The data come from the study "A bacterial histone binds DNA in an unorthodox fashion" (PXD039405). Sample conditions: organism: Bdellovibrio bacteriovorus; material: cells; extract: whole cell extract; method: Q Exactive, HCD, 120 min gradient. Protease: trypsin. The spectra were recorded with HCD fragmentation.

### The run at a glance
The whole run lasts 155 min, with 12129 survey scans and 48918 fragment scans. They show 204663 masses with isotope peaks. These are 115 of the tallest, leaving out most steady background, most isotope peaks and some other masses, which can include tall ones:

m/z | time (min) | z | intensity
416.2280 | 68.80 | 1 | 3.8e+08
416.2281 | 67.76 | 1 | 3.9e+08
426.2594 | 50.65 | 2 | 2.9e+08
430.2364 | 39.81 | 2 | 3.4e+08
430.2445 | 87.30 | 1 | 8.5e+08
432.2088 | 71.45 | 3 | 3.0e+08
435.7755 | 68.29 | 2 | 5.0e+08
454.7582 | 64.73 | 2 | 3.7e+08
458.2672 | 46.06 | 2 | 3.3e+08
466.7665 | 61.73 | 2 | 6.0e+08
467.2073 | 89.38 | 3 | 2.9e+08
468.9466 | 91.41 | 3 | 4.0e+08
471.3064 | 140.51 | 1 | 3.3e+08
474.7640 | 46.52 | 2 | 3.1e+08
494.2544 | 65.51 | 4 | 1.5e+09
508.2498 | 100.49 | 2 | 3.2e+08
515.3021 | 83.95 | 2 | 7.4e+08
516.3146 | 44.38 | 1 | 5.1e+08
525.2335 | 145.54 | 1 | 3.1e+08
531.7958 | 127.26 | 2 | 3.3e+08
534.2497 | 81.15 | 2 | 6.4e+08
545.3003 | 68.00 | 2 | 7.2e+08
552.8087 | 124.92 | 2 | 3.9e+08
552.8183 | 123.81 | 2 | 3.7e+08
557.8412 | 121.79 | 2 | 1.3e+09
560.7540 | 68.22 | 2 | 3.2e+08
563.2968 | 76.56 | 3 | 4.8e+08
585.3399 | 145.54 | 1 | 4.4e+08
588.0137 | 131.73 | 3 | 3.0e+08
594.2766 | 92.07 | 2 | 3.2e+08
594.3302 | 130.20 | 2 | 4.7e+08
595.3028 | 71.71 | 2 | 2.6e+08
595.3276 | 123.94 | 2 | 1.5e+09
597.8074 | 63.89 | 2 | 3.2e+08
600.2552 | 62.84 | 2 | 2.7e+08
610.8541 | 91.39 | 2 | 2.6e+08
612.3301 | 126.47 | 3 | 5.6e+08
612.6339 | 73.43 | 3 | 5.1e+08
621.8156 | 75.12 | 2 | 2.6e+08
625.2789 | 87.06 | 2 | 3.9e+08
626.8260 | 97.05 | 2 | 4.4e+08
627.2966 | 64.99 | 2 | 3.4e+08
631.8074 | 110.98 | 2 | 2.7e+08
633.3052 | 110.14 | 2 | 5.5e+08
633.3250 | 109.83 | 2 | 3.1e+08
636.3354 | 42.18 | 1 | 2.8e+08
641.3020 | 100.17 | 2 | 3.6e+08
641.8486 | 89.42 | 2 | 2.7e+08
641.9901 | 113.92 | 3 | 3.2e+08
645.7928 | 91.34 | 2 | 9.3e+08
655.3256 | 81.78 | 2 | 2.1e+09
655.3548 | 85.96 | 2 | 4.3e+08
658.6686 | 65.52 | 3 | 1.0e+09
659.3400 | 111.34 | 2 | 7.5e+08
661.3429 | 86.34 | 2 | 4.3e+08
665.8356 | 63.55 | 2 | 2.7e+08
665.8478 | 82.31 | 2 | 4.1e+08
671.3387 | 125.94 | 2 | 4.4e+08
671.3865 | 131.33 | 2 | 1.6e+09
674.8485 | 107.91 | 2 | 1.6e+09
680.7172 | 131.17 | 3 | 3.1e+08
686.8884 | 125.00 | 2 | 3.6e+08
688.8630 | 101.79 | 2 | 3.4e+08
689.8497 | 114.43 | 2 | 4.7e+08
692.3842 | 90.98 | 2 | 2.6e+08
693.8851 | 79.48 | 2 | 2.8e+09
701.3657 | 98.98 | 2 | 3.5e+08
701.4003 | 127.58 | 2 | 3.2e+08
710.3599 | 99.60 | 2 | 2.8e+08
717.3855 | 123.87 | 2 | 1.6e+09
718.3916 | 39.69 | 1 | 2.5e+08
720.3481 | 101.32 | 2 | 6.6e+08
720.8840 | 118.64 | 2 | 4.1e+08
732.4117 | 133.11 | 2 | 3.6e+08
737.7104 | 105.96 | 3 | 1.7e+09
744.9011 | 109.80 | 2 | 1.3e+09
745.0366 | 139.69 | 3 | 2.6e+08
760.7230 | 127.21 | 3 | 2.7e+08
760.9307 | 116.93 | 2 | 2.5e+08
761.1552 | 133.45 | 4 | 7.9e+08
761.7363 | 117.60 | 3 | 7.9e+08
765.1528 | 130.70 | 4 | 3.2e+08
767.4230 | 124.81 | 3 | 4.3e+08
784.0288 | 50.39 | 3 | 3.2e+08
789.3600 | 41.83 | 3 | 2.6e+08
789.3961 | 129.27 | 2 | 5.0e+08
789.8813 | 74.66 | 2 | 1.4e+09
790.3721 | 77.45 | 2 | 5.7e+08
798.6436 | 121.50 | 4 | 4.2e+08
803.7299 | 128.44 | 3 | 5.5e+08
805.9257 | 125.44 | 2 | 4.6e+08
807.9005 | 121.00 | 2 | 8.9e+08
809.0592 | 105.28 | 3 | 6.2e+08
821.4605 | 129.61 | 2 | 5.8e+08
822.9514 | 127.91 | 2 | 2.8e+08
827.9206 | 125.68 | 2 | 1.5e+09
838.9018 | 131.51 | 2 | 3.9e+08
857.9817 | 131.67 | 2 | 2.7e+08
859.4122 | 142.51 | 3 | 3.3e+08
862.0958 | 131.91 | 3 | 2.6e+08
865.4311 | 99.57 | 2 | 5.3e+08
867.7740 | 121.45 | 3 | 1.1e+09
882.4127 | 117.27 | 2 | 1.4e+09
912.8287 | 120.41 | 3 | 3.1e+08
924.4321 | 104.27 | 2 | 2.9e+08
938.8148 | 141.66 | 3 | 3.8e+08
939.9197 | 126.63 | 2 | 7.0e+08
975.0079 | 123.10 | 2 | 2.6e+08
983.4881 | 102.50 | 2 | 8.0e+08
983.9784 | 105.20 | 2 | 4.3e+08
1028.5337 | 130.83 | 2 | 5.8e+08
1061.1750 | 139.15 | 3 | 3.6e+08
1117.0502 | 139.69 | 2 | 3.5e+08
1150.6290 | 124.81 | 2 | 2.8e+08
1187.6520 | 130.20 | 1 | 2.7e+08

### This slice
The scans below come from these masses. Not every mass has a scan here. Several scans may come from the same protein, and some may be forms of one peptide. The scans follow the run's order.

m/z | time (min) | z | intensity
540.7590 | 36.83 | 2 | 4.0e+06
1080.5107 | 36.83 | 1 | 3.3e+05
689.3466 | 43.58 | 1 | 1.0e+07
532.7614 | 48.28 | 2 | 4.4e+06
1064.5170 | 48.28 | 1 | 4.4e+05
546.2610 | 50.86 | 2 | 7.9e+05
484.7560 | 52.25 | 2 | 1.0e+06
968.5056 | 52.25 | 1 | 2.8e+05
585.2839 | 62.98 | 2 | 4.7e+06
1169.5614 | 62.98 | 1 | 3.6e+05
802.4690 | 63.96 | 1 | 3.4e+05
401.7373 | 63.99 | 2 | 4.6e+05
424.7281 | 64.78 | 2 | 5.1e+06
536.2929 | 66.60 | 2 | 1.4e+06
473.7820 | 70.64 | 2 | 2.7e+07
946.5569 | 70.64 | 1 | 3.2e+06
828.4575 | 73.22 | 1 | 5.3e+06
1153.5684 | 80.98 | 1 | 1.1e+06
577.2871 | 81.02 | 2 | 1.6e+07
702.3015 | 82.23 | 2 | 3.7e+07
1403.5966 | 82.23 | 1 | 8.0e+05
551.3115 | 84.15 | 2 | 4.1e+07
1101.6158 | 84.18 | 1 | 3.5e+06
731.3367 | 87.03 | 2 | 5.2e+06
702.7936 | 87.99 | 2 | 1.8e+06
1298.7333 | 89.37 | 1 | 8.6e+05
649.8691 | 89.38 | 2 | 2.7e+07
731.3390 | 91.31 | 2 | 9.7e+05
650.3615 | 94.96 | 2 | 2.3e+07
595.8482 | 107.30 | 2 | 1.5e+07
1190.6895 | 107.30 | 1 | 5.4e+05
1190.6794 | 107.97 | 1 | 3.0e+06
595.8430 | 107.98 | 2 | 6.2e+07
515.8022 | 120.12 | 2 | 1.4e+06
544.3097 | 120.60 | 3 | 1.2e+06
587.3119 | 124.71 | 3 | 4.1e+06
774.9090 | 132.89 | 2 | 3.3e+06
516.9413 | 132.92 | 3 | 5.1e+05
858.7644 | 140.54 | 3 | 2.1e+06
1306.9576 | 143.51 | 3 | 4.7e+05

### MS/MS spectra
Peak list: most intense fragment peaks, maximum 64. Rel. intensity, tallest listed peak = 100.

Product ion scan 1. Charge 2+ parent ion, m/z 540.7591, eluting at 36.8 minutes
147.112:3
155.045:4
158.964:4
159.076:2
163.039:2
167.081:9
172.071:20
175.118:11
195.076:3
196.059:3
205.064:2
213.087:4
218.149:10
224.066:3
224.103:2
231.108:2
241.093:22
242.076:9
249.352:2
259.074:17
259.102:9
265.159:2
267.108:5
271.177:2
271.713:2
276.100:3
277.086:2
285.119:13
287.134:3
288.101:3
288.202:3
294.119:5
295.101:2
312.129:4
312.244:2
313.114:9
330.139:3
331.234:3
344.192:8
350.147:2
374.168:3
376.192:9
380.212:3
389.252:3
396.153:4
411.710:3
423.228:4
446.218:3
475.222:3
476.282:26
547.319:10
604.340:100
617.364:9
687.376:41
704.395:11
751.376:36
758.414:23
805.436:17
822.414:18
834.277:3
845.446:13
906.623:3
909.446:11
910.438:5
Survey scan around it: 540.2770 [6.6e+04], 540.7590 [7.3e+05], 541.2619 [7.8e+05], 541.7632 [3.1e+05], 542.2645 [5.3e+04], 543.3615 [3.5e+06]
ID: GNSAM[Oxidation]GASTLR
Conf.: 99%
Alternative assignments: none close
Source protein: Uncharacterized protein (Bd0674, Q6MQ13)
Identified fragments: b_2-NH3 (155.05); internal-SA (159.08); b_2 (172.07); y_1 (175.12); internal-M[Oxidation]G (205.06); a_3 (231.11); b_3-H2O (241.09); b_3-NH3 (242.08); b_3 (259.10); y_5-H2O++ (265.16); y_2-NH3 (271.18); internal-AM[Oxidation]G (276.10); y_2 (288.20); b_4-H2O (312.13); b_4-NH3 (313.11); b_4 (330.14); y_7-CH4SO++ (344.19); y_7++ (376.19); y_3 (389.25); y_8++ (411.71); y_9-H2O++ (446.22); y_4 (476.28); y_5 (547.32); y_6 (604.34); y_7-CH4SO (687.38); y_7 (751.38); y_8-CH4SO (758.41); y_8 (822.41); y_9-CH4SO (845.45); y_9 (909.45)

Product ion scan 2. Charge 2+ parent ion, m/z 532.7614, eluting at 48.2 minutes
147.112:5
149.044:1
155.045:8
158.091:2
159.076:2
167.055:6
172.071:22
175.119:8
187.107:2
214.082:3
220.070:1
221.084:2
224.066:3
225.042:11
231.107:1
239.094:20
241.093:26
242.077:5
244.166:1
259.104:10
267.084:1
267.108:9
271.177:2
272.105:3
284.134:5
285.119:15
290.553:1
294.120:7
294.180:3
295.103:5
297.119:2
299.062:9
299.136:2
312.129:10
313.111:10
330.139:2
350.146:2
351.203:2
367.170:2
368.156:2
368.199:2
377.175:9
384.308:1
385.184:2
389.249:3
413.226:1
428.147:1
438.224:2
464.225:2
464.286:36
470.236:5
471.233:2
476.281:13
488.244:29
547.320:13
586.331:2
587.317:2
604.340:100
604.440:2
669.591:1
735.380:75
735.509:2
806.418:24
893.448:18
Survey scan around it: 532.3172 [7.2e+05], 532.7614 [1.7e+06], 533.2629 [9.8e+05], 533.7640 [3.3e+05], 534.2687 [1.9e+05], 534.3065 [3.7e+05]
Relative to scan 1, the neutral mass is about 16.00 Da lighter. Recurring here: that scan's b_2, b_3, b_4, y_1, y_3, y_4, y_5 and y_6. Shifted by that mass, divided by the ion's charge: that scan's y_7 to 735.38, y_7++ to 368.20, y_8 to 806.42, y_9 to 893.45.
ID: GNSAMGASTLR
Conf.: 99%
Alternative assignments: none close
Source protein: Uncharacterized protein (Bd0674, Q6MQ13)
Identified fragments: b_2-NH3 (155.05); y_1-NH3 (158.09); internal-SA (159.08); b_2 (172.07); y_1 (175.12); a_3 (231.11); b_3-H2O (241.09); b_3-NH3 (242.08); b_3 (259.10); y_2-NH3 (271.18); b_4-H2O (312.13); b_4-NH3 (313.11); b_4 (330.14); y_7++ (368.20); y_3 (389.25); y_9-H2O++ (438.22); y_4 (476.28); y_5 (547.32); y_6-H2O (586.33); y_6-NH3 (587.32); y_6 (604.34); y_7 (735.38); y_8 (806.42); y_9 (893.45)

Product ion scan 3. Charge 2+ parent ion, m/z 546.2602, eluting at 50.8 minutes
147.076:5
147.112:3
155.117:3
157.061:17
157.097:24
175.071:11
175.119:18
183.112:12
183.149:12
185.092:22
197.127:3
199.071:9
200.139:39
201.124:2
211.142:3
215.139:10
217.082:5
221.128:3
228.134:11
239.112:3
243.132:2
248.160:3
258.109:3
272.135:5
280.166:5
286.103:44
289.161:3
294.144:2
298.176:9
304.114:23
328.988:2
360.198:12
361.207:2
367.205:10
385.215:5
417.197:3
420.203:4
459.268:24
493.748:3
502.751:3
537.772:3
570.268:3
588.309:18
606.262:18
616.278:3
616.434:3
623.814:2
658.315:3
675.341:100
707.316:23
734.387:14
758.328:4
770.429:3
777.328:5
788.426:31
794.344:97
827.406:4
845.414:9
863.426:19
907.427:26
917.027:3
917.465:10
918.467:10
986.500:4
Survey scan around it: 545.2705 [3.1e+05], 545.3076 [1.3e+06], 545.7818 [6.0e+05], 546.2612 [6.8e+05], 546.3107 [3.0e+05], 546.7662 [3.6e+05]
ID: SPISTGEMNR
Conf.: 99%
Alternative assignments: none close
Source protein: Solute-binding protein family 3/N-terminal domain-containing protein (Bd0257, Q6MR42)
Identified fragments: a_2 (157.10); y_1 (175.12); b_2 (185.09); y_2-NH3 (272.14); b_3-H2O (280.17); y_2 (289.16); b_3 (298.18); y_3 (420.20); y_9++ (502.75); y_5 (606.26); y_6 (707.32); y_7 (794.34); y_8 (907.43)

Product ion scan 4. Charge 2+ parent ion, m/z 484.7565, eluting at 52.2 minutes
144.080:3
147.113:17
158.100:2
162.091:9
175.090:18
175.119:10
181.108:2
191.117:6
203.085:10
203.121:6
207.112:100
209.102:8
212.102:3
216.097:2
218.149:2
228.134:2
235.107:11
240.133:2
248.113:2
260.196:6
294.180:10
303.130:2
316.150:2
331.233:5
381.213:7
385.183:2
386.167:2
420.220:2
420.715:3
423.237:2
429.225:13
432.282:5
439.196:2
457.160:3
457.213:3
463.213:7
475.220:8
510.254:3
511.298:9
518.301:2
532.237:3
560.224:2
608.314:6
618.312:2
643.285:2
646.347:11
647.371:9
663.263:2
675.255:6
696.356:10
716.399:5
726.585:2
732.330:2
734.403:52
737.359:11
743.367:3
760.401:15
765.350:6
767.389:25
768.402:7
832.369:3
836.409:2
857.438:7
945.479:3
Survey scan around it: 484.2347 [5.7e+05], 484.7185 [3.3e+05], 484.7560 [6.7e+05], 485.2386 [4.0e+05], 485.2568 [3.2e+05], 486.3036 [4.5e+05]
ID: SFSSQTALK
Conf.: 99%
Alternative assignments: none close
Source protein: Spermidine/putrescine transport ATP-binding protein potA (Bd1419, Q6MN44)
Identified fragments: y_1 (147.11); a_2 (207.11); internal-SQ (216.10); b_2 (235.11); y_2 (260.20); internal-SSQ (303.13); y_3 (331.23); y_4 (432.28); y_6 (647.37); y_7-H2O (716.40); y_7 (734.40)
Probable co-eluting peptide: AMASVEYAK, 2+, precursor 485.24. Ions: b_2 (203.09); y_2 (218.15); y_3 (381.21); y_4 (510.25); y_6 (696.36); y_7 (767.39)

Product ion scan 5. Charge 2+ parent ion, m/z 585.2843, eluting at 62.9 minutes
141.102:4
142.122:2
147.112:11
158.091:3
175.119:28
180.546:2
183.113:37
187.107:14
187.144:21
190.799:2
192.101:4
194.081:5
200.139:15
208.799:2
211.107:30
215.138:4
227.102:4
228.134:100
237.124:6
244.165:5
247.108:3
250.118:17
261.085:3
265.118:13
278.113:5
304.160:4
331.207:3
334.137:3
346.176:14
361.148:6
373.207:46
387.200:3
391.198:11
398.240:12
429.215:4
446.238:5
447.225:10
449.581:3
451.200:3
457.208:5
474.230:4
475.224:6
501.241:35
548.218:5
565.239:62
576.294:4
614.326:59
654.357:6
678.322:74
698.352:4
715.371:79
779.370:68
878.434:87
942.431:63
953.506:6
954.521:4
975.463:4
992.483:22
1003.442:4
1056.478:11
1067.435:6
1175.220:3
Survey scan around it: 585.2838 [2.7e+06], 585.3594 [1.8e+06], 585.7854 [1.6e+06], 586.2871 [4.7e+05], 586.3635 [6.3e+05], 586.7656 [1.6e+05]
ID: LNYTINM[Oxidation]ER
Conf.: 99%
Alternative assignments: none close
Source protein: Uncharacterized protein (Bd0674, Q6MQ13)
Identified fragments: y_1-NH3 (158.09); y_1 (175.12); internal-TI-CO (187.14); a_2 (200.14); b_2-NH3 (211.11); internal-TI (215.14); b_2 (228.13); internal-YT-CO (237.12); internal-YT-H2O (247.11); internal-NY-CO (250.12); internal-YT (265.12); internal-NY (278.11); y_2 (304.16); y_3-CH4SO (387.20); b_3 (391.20); y_3 (451.20); b_4-H2O (474.23); y_4-CH4SO (501.24); y_4-NH3 (548.22); y_4 (565.24); y_5-CH4SO (614.33); y_5 (678.32); y_6-CH4SO (715.37); y_6 (779.37); y_7-CH4SO (878.43); y_7 (942.43); y_8-CH4SO (992.48); y_8 (1056.48)

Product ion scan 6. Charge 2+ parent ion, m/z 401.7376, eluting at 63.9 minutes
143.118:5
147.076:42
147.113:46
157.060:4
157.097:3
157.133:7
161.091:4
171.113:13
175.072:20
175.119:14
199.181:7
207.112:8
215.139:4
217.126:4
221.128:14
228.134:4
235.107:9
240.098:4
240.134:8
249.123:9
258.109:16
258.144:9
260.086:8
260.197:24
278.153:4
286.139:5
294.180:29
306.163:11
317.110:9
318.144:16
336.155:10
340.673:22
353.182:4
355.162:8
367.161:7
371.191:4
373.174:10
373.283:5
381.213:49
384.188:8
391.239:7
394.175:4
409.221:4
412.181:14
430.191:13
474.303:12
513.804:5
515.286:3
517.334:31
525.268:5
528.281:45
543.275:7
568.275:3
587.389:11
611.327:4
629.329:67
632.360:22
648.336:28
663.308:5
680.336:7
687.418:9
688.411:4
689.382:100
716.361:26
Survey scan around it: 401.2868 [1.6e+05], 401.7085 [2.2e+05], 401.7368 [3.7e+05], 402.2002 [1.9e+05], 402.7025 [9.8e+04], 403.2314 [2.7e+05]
ID: LGDGSLIK
Conf.: 99%
Alternative assignments: none close
Source protein: Spermidine/putrescine transport ATP-binding protein potA (Bd1419, Q6MN44)
Identified fragments: a_2 (143.12); y_1 (147.11); b_2 (171.11); a_3 (258.14); internal-DGS (260.09); y_2 (260.20); b_3 (286.14); internal-GDGS (317.11); internal-DGSL (373.17); y_3 (373.28); b_5-H2O (412.18); b_5 (430.19); y_5 (517.33); b_6-H2O (525.27); b_6 (543.28); y_6 (632.36); y_7 (689.38)

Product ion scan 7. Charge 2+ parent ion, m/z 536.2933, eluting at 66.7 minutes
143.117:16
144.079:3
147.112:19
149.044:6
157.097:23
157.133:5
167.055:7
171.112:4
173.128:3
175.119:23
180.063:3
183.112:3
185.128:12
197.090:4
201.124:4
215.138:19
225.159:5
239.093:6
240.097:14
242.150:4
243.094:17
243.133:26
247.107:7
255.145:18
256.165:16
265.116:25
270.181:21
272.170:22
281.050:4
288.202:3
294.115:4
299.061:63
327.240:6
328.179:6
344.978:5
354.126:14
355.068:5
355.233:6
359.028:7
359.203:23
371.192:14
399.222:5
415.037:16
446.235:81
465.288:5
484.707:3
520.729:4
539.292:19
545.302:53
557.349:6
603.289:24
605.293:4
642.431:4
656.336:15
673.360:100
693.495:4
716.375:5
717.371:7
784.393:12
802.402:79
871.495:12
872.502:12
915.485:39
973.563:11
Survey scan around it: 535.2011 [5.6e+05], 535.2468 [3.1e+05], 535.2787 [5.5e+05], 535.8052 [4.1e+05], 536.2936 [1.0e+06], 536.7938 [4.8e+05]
ID: GVLEQVSSPR
Conf.: 99%
Alternative assignments: none close
Source protein: Spermidine/putrescine transport ATP-binding protein potA (Bd1419, Q6MN44)
Identified fragments: b_2 (157.10); y_1 (175.12); internal-LE-CO (215.14); internal-LE (243.13); y_2-NH3 (255.15); b_3 (270.18); y_2 (272.17); y_6-H2O++ (328.18); y_3 (359.20); internal-LEQ (371.19); b_4 (399.22); y_4 (446.24); y_5 (545.30); y_6-NH3 (656.34); y_6 (673.36); y_7-H2O (784.39); y_7 (802.40); y_8 (915.49)

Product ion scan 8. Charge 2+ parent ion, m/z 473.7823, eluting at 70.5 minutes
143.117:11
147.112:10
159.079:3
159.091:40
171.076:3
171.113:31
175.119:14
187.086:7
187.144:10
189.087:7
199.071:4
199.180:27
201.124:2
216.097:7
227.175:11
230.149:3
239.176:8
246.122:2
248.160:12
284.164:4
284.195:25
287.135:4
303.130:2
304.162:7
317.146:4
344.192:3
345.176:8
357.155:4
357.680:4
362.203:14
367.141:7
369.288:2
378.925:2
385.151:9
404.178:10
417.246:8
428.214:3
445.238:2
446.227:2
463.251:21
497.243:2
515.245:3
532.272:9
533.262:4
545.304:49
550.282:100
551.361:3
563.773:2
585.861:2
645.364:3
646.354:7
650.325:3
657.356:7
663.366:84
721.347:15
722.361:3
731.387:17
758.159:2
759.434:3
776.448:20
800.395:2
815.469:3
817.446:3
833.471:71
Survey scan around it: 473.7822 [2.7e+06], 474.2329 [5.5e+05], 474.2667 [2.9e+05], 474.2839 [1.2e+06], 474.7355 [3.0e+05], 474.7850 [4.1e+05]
ID: LGLLSTNTK
Conf.: 99%
Alternative assignments: none close
Source protein: Uncharacterized protein (Bd0674, Q6MQ13)
Identified fragments: a_2 (143.12); y_1 (147.11); internal-ST-H2O (171.08); b_2 (171.11); internal-ST (189.09); internal-LL-CO (199.18); internal-LS (201.12); internal-TN (216.10); internal-LL (227.18); y_2-H2O (230.15); y_2 (248.16); b_3 (284.20); internal-STN (303.13); internal-TNT (317.15); y_3-H2O (344.19); y_3-NH3 (345.18); y_3 (362.20); internal-STNT (404.18); y_4-H2O (445.24); y_4-NH3 (446.23); y_4 (463.25); y_5-H2O (532.27); y_5 (550.28); y_6 (663.37); y_7 (776.45); y_8 (833.47)

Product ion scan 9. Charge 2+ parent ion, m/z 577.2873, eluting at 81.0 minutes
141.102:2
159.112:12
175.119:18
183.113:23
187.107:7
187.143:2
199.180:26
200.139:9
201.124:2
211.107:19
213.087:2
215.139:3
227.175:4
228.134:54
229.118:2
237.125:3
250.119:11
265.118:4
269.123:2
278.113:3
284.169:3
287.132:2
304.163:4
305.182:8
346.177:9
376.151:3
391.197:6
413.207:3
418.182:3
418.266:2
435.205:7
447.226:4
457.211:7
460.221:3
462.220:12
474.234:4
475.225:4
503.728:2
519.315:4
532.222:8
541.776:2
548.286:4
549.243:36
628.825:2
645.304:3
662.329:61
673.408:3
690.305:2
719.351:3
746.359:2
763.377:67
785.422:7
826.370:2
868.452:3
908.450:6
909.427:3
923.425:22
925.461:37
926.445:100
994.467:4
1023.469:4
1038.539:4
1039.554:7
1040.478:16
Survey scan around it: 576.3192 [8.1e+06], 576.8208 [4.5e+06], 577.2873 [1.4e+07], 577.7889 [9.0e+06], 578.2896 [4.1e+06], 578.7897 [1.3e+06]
Compared with scan 5, the neutral mass is about 15.99 Da lighter. Shared peaks include scan 5's b_2, b_3, y_1 and y_2. Moved by the same mass: that scan's y_3 to 435.21, y_4 to 549.24, y_5 to 662.33, y_6 to 763.38, y_7 to 926.45.
ID: LNYTINMER
Conf.: 99%
Alternative assignments: none close
Source protein: Uncharacterized protein (Bd0674, Q6MQ13)
Identified fragments: y_1 (175.12); internal-TI-CO (187.14); a_2 (200.14); b_2-NH3 (211.11); internal-TI (215.14); b_2 (228.13); internal-YT-CO (237.13); internal-NY-CO (250.12); internal-YT (265.12); internal-NY (278.11); y_2-NH3 (287.13); y_2 (304.16); b_3 (391.20); y_3 (435.21); internal-TINM (460.22); b_4-H2O (474.23); b_4-NH3 (475.23); y_4-NH3 (532.22); y_4 (549.24); y_5-NH3 (645.30); y_5 (662.33); y_6-NH3 (746.36); y_6 (763.38); y_7 (926.45); y_8-NH3 (1023.47); y_8 (1040.48)
Probable co-eluting peptide: ILGGYETLSAK, 2+, precursor 576.32. Ions: b_2 (227.18); y_3 (305.18); y_4 (418.27); y_5 (519.32); y_9 (925.46)

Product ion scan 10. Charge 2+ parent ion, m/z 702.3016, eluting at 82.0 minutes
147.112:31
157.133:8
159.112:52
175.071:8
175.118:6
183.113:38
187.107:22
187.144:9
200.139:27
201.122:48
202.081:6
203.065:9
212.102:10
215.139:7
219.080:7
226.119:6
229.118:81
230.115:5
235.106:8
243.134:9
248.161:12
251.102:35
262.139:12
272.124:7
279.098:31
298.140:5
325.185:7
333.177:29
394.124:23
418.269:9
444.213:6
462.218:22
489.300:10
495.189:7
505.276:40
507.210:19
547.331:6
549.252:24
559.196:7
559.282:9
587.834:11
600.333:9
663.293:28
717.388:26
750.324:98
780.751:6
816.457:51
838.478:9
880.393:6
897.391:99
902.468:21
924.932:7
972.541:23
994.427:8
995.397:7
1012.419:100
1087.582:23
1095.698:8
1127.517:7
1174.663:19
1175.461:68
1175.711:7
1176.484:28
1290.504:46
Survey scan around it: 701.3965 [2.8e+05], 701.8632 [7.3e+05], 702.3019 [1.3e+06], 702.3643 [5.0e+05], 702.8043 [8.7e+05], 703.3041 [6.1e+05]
ID: LDYDFSNSEADK
Conf.: 99%
Alternative assignments: none close
Source protein: Uncharacterized protein (Bd0674, Q6MQ13)
Identified fragments: y_1 (147.11); a_2 (201.12); internal-SN (202.08); b_2 (229.12); internal-FS (235.11); internal-DY-CO (251.10); y_2 (262.14); internal-DY (279.10); y_3 (333.18); internal-DYD (394.12); y_4-H2O (444.21); y_4 (462.22); b_4 (507.21); y_5 (549.25); y_6 (663.29); y_7 (750.32); y_8 (897.39); y_9-NH3 (995.40); y_9 (1012.42); y_11 (1290.50)

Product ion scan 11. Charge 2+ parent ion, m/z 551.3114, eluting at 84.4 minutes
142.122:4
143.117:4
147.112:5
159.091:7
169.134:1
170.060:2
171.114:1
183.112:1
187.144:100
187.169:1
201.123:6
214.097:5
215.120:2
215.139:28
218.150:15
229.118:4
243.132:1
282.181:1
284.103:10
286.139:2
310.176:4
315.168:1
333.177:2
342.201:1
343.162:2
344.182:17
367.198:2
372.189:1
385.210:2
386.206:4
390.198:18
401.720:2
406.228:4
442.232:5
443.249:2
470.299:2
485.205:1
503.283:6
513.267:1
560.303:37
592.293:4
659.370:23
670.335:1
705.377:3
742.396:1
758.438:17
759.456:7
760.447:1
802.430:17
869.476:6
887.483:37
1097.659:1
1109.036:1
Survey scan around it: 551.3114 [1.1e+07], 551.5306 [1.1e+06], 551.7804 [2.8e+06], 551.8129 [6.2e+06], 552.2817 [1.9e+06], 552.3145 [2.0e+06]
ID: TIEVVGIGDAK
Conf.: 99%
Alternative assignments: none close
Source protein: Uncharacterized protein (Bd0674, Q6MQ13)
Identified fragments: internal-GI-CO (143.12); y_1 (147.11); internal-GI (171.11); a_2 (187.14); y_2-NH3 (201.12); b_2 (215.14); y_2 (218.15); internal-EV (229.12); internal-IE (243.13); internal-IGD (286.14); y_3-H2O (315.17); y_3 (333.18); internal-IEV (342.20); internal-GIGD (343.16); b_3 (344.18); y_4-H2O (372.19); internal-EVVG (385.21); y_4 (390.20); b_4 (443.25); y_5 (503.28); y_6 (560.30); y_7 (659.37); y_8 (758.44); y_9-H2O (869.48); y_9 (887.48)

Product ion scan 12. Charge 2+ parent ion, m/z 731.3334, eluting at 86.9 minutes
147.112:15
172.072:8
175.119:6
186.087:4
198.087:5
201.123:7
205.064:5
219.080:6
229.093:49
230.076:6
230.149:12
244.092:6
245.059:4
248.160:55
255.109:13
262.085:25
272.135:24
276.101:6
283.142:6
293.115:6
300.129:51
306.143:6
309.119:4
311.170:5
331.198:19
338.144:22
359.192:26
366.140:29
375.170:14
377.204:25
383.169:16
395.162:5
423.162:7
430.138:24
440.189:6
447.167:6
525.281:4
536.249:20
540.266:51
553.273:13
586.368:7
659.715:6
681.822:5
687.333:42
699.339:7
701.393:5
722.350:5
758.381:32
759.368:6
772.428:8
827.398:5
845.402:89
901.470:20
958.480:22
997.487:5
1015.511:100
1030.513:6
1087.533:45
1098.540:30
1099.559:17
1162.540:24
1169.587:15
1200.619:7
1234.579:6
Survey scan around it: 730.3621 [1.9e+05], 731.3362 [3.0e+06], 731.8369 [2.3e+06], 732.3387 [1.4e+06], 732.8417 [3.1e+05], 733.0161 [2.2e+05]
ID: GGNAM[Oxidation]GLSAFYETK
Conf.: 90%
Alternative assignments: none close
Source protein: Uncharacterized protein (Bd0674, Q6MQ13)
Identified fragments: y_1 (147.11); internal-GN (172.07); internal-NA (186.09); internal-LS (201.12); internal-M[Oxidation]G (205.06); internal-AM[Oxidation] (219.08); b_3 (229.09); y_2-H2O (230.15); y_2 (248.16); a_4 (272.14); internal-AM[Oxidation]G (276.10); internal-YE (293.12); b_4 (300.13); internal-SAF (306.14); y_3-H2O (359.19); y_3 (377.20); b_5-CH4SO (383.17); b_5-NH3 (430.14); b_6-CH4SO (440.19); b_5 (447.17); y_4 (540.27); b_7-CH4SO (553.27); y_5 (687.33); precursor-CH4SO++ (699.34); y_7-H2O (827.40); y_7 (845.40); y_8 (958.48); y_9-H2O (997.49); y_9 (1015.51); y_10-CH4SO (1098.54); y_10 (1162.54); y_11-CH4SO (1169.59)

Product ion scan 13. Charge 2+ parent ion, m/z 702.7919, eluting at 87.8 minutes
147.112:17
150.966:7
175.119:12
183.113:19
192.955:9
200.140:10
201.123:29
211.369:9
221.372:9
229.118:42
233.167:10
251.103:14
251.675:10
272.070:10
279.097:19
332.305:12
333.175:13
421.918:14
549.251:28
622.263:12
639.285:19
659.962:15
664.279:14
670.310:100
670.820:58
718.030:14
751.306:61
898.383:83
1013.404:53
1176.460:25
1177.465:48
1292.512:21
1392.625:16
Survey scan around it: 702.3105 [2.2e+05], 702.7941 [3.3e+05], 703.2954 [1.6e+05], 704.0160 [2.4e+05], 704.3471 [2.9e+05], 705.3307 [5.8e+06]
Relative to scan 10, this peptide measures about 0.98 Da heavier. Shared peaks include scan 10's b_2, y_1, y_3 and y_5. Shifted by that mass: scan 10's y_6 to 664.28, y_7 to 751.31, y_8 to 898.38, y_9 to 1013.40.
ID: LDYDFSN[Deamidated]SEADK
Conf.: 99%
Alternative assignments: none close
Source protein: Uncharacterized protein (Bd0674, Q6MQ13)
Identified fragments: y_1 (147.11); a_2 (201.12); b_2 (229.12); internal-DY-CO (251.10); internal-DY (279.10); y_3 (333.18); y_5 (549.25); y_6 (664.28); y_7 (751.31); y_8 (898.38); y_9 (1013.40); y_10 (1176.46)

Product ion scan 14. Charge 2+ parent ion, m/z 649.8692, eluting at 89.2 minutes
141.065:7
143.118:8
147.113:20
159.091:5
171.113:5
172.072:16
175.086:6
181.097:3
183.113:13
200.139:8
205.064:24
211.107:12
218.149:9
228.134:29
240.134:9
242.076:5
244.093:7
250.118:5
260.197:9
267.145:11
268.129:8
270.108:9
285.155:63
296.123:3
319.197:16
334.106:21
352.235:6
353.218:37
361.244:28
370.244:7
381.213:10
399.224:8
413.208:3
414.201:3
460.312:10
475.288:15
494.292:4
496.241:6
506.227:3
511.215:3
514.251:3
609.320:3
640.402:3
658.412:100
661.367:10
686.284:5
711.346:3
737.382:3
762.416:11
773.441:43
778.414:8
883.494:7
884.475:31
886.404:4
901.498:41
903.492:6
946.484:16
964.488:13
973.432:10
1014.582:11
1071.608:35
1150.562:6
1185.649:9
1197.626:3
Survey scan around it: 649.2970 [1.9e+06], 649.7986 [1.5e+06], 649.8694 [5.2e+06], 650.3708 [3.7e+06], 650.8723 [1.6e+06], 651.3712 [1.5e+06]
ID: INGLQDPTVTLK
Conf.: 99%
Alternative assignments: none close
Source protein: Uncharacterized protein (Bd0674, Q6MQ13)
Identified fragments: internal-GL-CO (143.12); y_1 (147.11); internal-GL (171.11); internal-NG (172.07); a_2 (200.14); b_2-NH3 (211.11); b_2 (228.13); internal-QD (244.09); y_2 (260.20); b_3-H2O (267.15); b_3-NH3 (268.13); b_3 (285.16); y_3 (361.24); b_4-NH3 (381.21); internal-PTVT (399.22); internal-GLQD (414.20); y_4 (460.31); y_6-H2O (640.40); y_6 (658.41); y_7 (773.44); y_8-H2O (883.49); y_8-NH3 (884.48); y_8 (901.50); y_9 (1014.58); y_10 (1071.61); y_11 (1185.65)

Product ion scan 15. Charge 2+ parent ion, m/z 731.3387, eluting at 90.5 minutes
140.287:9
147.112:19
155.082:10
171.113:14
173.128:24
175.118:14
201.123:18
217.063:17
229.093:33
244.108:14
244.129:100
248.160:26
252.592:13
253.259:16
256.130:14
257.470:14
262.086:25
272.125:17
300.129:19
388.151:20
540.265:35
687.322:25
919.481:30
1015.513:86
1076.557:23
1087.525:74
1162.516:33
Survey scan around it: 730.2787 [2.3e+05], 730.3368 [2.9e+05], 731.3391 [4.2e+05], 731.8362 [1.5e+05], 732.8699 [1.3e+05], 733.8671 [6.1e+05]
The same precursor as scan 12, but 4 min later. Shared peaks include that scan's b_3, b_4, y_1, y_2, y_4 and y_9.
ID: GGNAM[Oxidation]GLSAFYETK
Conf.: 99%
Alternative assignments: none close
Source protein: Uncharacterized protein (Bd0674, Q6MQ13)
Identified fragments: y_1 (147.11); b_3 (229.09); y_2 (248.16); b_4 (300.13); y_4 (540.27); y_9 (1015.51)

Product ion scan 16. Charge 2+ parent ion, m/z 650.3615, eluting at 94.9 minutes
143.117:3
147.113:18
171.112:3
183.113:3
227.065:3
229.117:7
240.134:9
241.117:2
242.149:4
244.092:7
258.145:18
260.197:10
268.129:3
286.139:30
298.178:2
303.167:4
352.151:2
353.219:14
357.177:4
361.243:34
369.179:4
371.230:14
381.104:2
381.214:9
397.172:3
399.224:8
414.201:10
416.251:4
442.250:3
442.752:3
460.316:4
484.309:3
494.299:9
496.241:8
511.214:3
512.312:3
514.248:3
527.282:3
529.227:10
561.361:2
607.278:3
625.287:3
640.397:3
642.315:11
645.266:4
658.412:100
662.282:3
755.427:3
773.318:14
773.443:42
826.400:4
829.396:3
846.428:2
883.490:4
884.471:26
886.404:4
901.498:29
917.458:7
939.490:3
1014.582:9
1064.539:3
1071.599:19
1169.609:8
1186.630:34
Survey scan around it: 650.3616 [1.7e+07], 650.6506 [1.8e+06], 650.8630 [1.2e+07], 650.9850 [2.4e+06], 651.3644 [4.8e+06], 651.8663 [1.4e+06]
Compared with scan 14, the neutral mass is about 0.98 Da heavier. Recurring here: that scan's y_2, y_3, y_4, y_6, y_7, y_8, y_9 and y_10. Moved by the same mass: that scan's b_2 to 229.12, b_3 to 286.14, y_11 to 1186.63.
ID: IN[Deamidated]GLQDPTVTLK
Conf.: 99%
Alternative assignments: none close
Source protein: Uncharacterized protein (Bd0674, Q6MQ13)
Identified fragments: internal-GL-CO (143.12); y_1 (147.11); internal-GL (171.11); b_2 (229.12); internal-LQ (242.15); internal-QD (244.09); a_3 (258.15); y_2 (260.20); b_3-H2O (268.13); b_3 (286.14); internal-PTV (298.18); internal-LQD (357.18); y_3 (361.24); a_4 (371.23); b_4-H2O (381.21); b_4 (399.22); internal-N[Deamidated]GLQ (414.20); y_8-H2O++ (442.25); y_8-H2O++ M+1 (442.75); y_4 (460.32); b_5 (527.28); y_5 (561.36); b_6-NH3 (625.29); y_6-H2O (640.40); b_6 (642.32); y_6 (658.41); y_7-H2O (755.43); y_7 (773.44); y_8-H2O (883.49); y_8-NH3 (884.47); y_8 (901.50); y_9 (1014.58); y_10 (1071.60); y_11-NH3 (1169.61); y_11 (1186.63)

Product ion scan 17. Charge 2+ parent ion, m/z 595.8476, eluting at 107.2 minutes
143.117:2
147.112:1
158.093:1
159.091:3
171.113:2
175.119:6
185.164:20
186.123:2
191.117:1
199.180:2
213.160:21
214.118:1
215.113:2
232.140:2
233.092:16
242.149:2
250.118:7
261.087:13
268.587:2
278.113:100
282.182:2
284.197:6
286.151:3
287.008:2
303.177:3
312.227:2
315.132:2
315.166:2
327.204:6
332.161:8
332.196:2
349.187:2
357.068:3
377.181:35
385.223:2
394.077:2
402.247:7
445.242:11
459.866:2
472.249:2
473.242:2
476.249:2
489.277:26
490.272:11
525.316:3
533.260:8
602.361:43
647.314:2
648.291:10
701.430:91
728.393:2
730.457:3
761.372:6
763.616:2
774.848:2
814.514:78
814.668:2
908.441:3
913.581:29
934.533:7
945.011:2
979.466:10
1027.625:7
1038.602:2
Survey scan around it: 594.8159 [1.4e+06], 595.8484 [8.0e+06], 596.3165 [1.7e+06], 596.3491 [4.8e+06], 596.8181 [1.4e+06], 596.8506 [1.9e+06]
ID: YNVIVLSVAGR
Conf.: 99%
Alternative assignments: none close
Source protein: Uncharacterized protein (Bd0674, Q6MQ13)
Identified fragments: internal-VA-CO (143.12); y_1-NH3 (158.09); internal-VA (171.11); y_1 (175.12); internal-NV-CO (186.12); internal-NV (214.12); y_2-NH3 (215.11); y_2 (232.14); a_2 (250.12); b_2-NH3 (261.09); b_2 (278.11); y_3-NH3 (286.15); y_3 (303.18); internal-VIV (312.23); internal-SVAG (315.17); internal-NVI (327.20); a_3 (349.19); b_3 (377.18); y_4-NH3 (385.22); y_4 (402.25); b_4-NH3 (473.24); y_5 (489.28); y_6 (602.36); y_7 (701.43); y_8 (814.51); y_9 (913.58); y_10 (1027.63)
Probable co-eluting peptide: VLAFLDAEDAK, 2+, precursor 596.32. Ions: y_1 (147.11); b_2 (213.16); b_3 (284.20); y_5 (533.26); y_7 (761.37); y_8 (908.44); y_9 (979.47)

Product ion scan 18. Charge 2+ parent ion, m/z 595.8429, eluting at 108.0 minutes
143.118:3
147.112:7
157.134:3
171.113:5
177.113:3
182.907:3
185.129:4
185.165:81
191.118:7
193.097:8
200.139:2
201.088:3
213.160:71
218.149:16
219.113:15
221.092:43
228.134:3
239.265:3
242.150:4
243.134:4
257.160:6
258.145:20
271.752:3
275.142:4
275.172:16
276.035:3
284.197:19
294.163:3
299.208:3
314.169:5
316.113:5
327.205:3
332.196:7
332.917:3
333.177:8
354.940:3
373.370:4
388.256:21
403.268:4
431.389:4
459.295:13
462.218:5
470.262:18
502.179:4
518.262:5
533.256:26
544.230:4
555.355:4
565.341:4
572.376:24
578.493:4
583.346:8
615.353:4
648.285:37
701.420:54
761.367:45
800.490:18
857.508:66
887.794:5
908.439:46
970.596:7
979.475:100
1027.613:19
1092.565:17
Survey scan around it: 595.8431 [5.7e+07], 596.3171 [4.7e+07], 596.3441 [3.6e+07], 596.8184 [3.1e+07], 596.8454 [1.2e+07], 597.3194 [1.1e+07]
ID: YGLGVELALQK
Conf.: 99%
Alternative assignments: none close
Source protein: Uncharacterized protein (Bd0674, Q6MQ13)
Identified fragments: y_1 (147.11); a_2 (193.10); b_2 (221.09); internal-GLG (228.13); y_2-H2O (257.16); y_2-NH3 (258.15); y_2 (275.17); internal-ELA (314.17); internal-GLGV (327.21); y_3 (388.26); y_4 (459.30); y_5-NH3 (555.36); y_5 (572.38); y_6 (701.42); y_7 (800.49); y_8 (857.51); y_9 (970.60); y_10 (1027.61)
Probable co-eluting peptide: VLAFLDAEDAK, 2+, precursor 596.32. Ions: b_2 (213.16); y_2 (218.15); b_3 (284.20); y_3 (333.18); y_4 (462.22); y_5 (533.26); y_6 (648.29); y_7 (761.37); y_8 (908.44); y_9 (979.48); y_10 (1092.57)

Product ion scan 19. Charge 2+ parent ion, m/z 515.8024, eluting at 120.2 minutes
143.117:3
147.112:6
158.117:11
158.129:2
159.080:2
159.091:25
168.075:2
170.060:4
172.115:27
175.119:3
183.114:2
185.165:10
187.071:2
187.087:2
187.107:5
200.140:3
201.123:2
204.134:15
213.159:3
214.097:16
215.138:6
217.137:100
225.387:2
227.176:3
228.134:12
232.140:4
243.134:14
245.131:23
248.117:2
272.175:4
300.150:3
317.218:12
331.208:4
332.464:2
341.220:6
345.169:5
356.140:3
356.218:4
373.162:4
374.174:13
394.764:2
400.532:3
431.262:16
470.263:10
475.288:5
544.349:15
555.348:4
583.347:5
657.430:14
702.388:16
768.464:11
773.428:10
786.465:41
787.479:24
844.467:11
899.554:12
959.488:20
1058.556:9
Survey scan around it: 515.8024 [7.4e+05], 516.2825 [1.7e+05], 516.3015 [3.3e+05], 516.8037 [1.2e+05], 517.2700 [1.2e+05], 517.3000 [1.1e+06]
ID: MLELLNIGK
Conf.: 99%
Alternative assignments: none close
Source protein: Spermidine/putrescine transport ATP-binding protein potA (Bd1419, Q6MN44)
Identified fragments: y_1 (147.11); y_2-NH3 (187.11); internal-LN-CO (200.14); y_2 (204.13); internal-LE-CO (215.14); a_2 (217.14); internal-LL (227.18); internal-LN (228.13); internal-LE (243.13); b_2 (245.13); y_3 (317.22); internal-LLN (341.22); internal-LEL (356.22); b_3 (374.17); y_4 (431.26); internal-ELLN (470.26); y_5 (544.35); y_6 (657.43); y_7-H2O (768.46); y_7 (786.47); y_8 (899.55)

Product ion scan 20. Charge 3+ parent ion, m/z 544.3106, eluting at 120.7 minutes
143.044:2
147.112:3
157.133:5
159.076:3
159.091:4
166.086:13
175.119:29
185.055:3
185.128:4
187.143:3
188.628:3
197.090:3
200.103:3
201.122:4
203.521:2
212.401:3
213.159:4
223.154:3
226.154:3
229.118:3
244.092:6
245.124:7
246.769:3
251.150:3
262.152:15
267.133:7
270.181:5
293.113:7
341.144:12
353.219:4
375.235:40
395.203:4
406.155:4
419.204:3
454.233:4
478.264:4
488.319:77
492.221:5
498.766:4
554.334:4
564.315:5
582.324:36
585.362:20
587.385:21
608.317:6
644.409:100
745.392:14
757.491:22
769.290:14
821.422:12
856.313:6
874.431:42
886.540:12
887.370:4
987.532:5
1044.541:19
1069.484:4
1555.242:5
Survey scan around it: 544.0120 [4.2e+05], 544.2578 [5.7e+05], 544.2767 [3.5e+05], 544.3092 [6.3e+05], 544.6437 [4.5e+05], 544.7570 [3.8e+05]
ID: KPDQIYELGVLLSR
Conf.: 99%
Alternative assignments: none close
Source protein: Solute-binding protein family 3/N-terminal domain-containing protein (Bd0257, Q6MR42)
Identified fragments: y_1 (175.12); internal-LS (201.12); internal-VL (213.16); b_2 (226.15); internal-DQ (244.09); y_2-NH3 (245.12); y_2 (262.15); internal-LGV (270.18); internal-YE (293.11); internal-PDQ (341.14); y_3 (375.24); internal-PDQI (454.23); y_4 (488.32); a_5 (554.33); b_5-H2O (564.32); b_5 (582.32); y_5 (587.39); y_6 (644.41); b_6 (745.39); y_7 (757.49); b_7 (874.43); y_8 (886.54); b_9 (1044.54)

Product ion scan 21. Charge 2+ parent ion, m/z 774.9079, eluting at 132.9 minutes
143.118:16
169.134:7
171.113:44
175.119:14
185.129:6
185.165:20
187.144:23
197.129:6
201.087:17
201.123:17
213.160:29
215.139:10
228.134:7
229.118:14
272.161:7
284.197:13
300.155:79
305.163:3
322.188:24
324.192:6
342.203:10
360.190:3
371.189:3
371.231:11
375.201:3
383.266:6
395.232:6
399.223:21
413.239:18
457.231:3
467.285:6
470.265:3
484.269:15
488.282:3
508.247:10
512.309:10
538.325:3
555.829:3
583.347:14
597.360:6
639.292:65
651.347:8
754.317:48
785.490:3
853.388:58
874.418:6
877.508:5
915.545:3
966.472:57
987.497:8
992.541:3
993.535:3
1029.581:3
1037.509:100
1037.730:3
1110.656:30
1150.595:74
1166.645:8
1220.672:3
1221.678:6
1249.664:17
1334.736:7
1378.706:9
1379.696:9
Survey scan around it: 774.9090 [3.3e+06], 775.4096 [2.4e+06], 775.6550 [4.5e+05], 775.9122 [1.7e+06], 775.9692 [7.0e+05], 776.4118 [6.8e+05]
ID: VAEVLALVDMGEFR
Conf.: 99%
Alternative assignments: none close
Source protein: Spermidine/putrescine transport ATP-binding protein potA (Bd1419, Q6MN44)
Identified fragments: a_2 (143.12); b_2 (171.11); y_1 (175.12); internal-LA (185.13); internal-VL-CO (185.17); internal-AE (201.09); internal-EV-CO (201.12); internal-VL (213.16); internal-EV (229.12); a_3 (272.16); internal-VLA (284.20); b_3 (300.16); y_2-NH3 (305.16); y_2 (322.19); internal-EVL-H2O (324.19); internal-EVL (342.20); a_4 (371.23); b_4 (399.22); internal-AEVL (413.24); y_4 (508.25); b_5 (512.31); b_6 (583.35); y_5 (639.29); y_6 (754.32); y_7 (853.39); y_8 (966.47); y_9 (1037.51); y_10 (1150.60); y_11 (1249.66); y_12 (1378.71)

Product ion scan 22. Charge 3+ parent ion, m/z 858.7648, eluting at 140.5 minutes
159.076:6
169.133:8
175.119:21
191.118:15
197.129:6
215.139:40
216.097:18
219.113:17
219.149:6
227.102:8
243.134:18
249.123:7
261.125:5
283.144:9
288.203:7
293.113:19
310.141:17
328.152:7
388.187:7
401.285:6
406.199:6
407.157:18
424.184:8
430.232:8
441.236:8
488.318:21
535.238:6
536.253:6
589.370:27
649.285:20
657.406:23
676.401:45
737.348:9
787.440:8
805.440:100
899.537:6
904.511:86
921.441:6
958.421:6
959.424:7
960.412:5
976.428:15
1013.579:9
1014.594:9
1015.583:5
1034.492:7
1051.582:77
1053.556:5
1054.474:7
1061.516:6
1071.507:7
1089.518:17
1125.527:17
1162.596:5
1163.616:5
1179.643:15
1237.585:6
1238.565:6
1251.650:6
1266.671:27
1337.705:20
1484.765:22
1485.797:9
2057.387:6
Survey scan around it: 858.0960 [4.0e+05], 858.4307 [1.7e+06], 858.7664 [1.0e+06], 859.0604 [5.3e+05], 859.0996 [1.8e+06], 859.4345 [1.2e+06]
ID: EIYENPETIFASQFVESTSLLR via the M+1 peak
Conf.: 99%
Alternative assignments: none close
Source protein: Spermidine/putrescine transport ATP-binding protein potA (Bd1419, Q6MN44)
Identified fragments: internal-AS (159.08); y_1 (175.12); internal-FA-CO (191.12); a_2 (215.14); internal-SQ (216.10); internal-FA (219.11); internal-PE (227.10); b_2 (243.13); y_2 (288.20); internal-YE (293.11); internal-PET-H2O (310.14); internal-PET (328.15); b_3-H2O (388.19); y_3 (401.29); b_3 (406.20); internal-YEN (407.16); internal-PETI (441.24); y_4 (488.32); b_4 (535.24); y_5 (589.37); b_5 (649.29); y_6 (676.40); y_7-H2O (787.44); y_7 (805.44); y_8 (904.51); b_8-H2O (958.42); b_8-H2O M+1 (959.42); b_8 (976.43); y_9 (1051.58); a_9 (1061.52); b_9-H2O (1071.51); b_9 (1089.52); y_10-NH3 (1162.60); y_10 (1179.64); y_11 (1266.67); y_12 (1337.71); y_13 (1484.77)

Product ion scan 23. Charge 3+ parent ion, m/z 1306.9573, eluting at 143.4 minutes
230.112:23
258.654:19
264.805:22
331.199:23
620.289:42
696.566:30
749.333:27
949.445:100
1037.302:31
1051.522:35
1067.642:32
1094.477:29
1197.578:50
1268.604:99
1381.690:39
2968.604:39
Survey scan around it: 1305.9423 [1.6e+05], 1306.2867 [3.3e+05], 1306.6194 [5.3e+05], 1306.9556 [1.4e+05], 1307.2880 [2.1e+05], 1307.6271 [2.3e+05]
ID: FSGLINTGASYEYGINDQFSIEGALAFTSIESDSSPK via the M+3 peak
Conf.: 55%
Alternative assignments: other, probability 45%
Source protein: Uncharacterized protein (Bd0674, Q6MQ13), if the peptide is right
Identified fragments: internal-TGA (230.11); y_3 (331.20); y_6 (620.29); y_7 (749.33); y_9 (949.45); y_11 (1197.58); y_12 (1268.60); y_13 (1381.69)

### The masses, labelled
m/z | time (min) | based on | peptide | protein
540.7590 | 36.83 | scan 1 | GNSAM[Oxidation]GASTLR | Uncharacterized protein (Q6MQ13)
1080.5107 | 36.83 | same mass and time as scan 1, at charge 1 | GNSAM[Oxidation]GASTLR | Uncharacterized protein (Q6MQ13)
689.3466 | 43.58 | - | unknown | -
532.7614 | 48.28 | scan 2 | GNSAMGASTLR | Uncharacterized protein (Q6MQ13)
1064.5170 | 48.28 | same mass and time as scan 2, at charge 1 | GNSAMGASTLR | Uncharacterized protein (Q6MQ13)
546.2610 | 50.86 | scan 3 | SPISTGEMNR | Solute-binding protein family 3/N-terminal domain-containing protein (Q6MR42)
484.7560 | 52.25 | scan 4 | SFSSQTALK | Spermidine/putrescine transport ATP-binding protein potA (Q6MN44)
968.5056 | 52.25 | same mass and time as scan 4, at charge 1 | SFSSQTALK | Spermidine/putrescine transport ATP-binding protein potA (Q6MN44)
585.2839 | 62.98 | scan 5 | LNYTINM[Oxidation]ER | Uncharacterized protein (Q6MQ13)
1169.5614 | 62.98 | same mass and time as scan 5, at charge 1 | LNYTINM[Oxidation]ER | Uncharacterized protein (Q6MQ13)
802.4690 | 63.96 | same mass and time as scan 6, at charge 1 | LGDGSLIK | Spermidine/putrescine transport ATP-binding protein potA (Q6MN44)
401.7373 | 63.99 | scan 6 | LGDGSLIK | Spermidine/putrescine transport ATP-binding protein potA (Q6MN44)
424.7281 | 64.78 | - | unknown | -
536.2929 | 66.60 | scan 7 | GVLEQVSSPR | Spermidine/putrescine transport ATP-binding protein potA (Q6MN44)
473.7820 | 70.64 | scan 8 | LGLLSTNTK | Uncharacterized protein (Q6MQ13)
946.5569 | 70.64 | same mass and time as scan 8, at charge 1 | LGLLSTNTK | Uncharacterized protein (Q6MQ13)
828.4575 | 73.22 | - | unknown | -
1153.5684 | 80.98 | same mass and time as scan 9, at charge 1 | LNYTINMER | Uncharacterized protein (Q6MQ13)
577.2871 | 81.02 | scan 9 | LNYTINMER | Uncharacterized protein (Q6MQ13)
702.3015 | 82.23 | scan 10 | LDYDFSNSEADK | Uncharacterized protein (Q6MQ13)
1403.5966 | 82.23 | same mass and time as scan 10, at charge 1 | LDYDFSNSEADK | Uncharacterized protein (Q6MQ13)
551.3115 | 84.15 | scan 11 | TIEVVGIGDAK | Uncharacterized protein (Q6MQ13)
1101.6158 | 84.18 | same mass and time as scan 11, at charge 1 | TIEVVGIGDAK | Uncharacterized protein (Q6MQ13)
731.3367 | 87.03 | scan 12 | GGNAM[Oxidation]GLSAFYETK | Uncharacterized protein (Q6MQ13)
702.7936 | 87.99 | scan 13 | LDYDFSN[Deamidated]SEADK | Uncharacterized protein (Q6MQ13)
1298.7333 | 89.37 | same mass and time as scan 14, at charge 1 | INGLQDPTVTLK | Uncharacterized protein (Q6MQ13)
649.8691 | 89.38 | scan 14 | INGLQDPTVTLK | Uncharacterized protein (Q6MQ13)
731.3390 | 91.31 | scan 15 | GGNAM[Oxidation]GLSAFYETK | Uncharacterized protein (Q6MQ13)
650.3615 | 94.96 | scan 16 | IN[Deamidated]GLQDPTVTLK | Uncharacterized protein (Q6MQ13)
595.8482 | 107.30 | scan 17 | YNVIVLSVAGR | Uncharacterized protein (Q6MQ13)
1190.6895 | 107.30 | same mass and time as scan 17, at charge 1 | YNVIVLSVAGR | Uncharacterized protein (Q6MQ13)
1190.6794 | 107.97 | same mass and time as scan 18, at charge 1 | YGLGVELALQK | Uncharacterized protein (Q6MQ13)
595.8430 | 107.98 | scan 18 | YGLGVELALQK | Uncharacterized protein (Q6MQ13)
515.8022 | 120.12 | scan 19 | MLELLNIGK | Spermidine/putrescine transport ATP-binding protein potA (Q6MN44)
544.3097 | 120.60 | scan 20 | KPDQIYELGVLLSR | Solute-binding protein family 3/N-terminal domain-containing protein (Q6MR42)
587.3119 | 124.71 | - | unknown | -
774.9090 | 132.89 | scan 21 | VAEVLALVDMGEFR | Spermidine/putrescine transport ATP-binding protein potA (Q6MN44)
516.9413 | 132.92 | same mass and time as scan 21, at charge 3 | VAEVLALVDMGEFR | Spermidine/putrescine transport ATP-binding protein potA (Q6MN44)
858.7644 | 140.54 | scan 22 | EIYENPETIFASQFVESTSLLR via the M+1 peak | Spermidine/putrescine transport ATP-binding protein potA (Q6MN44)
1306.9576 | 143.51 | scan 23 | FSGLINTGASYEYGINDQFSIEGALAFTSIESDSSPK via the M+3 peak (uncertain) | Uncharacterized protein (Q6MQ13), if the peptide is right

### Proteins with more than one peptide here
- Scans 1, 2, 5, 8, 9, 10, 11, 12, 13, 14, 15, 16, 17 and 18: 9 peptides of Uncharacterized protein (Bd0674, Q6MQ13). These scans cover residues 39-47, 96-129, 165-184, 187-200 and 252-274 of its 277 residues. Scan 23 may belong here too.
- Scans 3 and 20: 2 peptides of Solute-binding protein family 3/N-terminal domain-containing protein (Bd0257, Q6MR42). These scans cover residues 201-214 and 217-226 of its 251 residues.
- Scans 4, 6, 7, 19, 21 and 22: 6 peptides of Spermidine/putrescine transport ATP-binding protein potA (Bd1419, Q6MN44). These scans cover residues 1-18, 112-125, 208-239 and 254-261 of its 292 residues.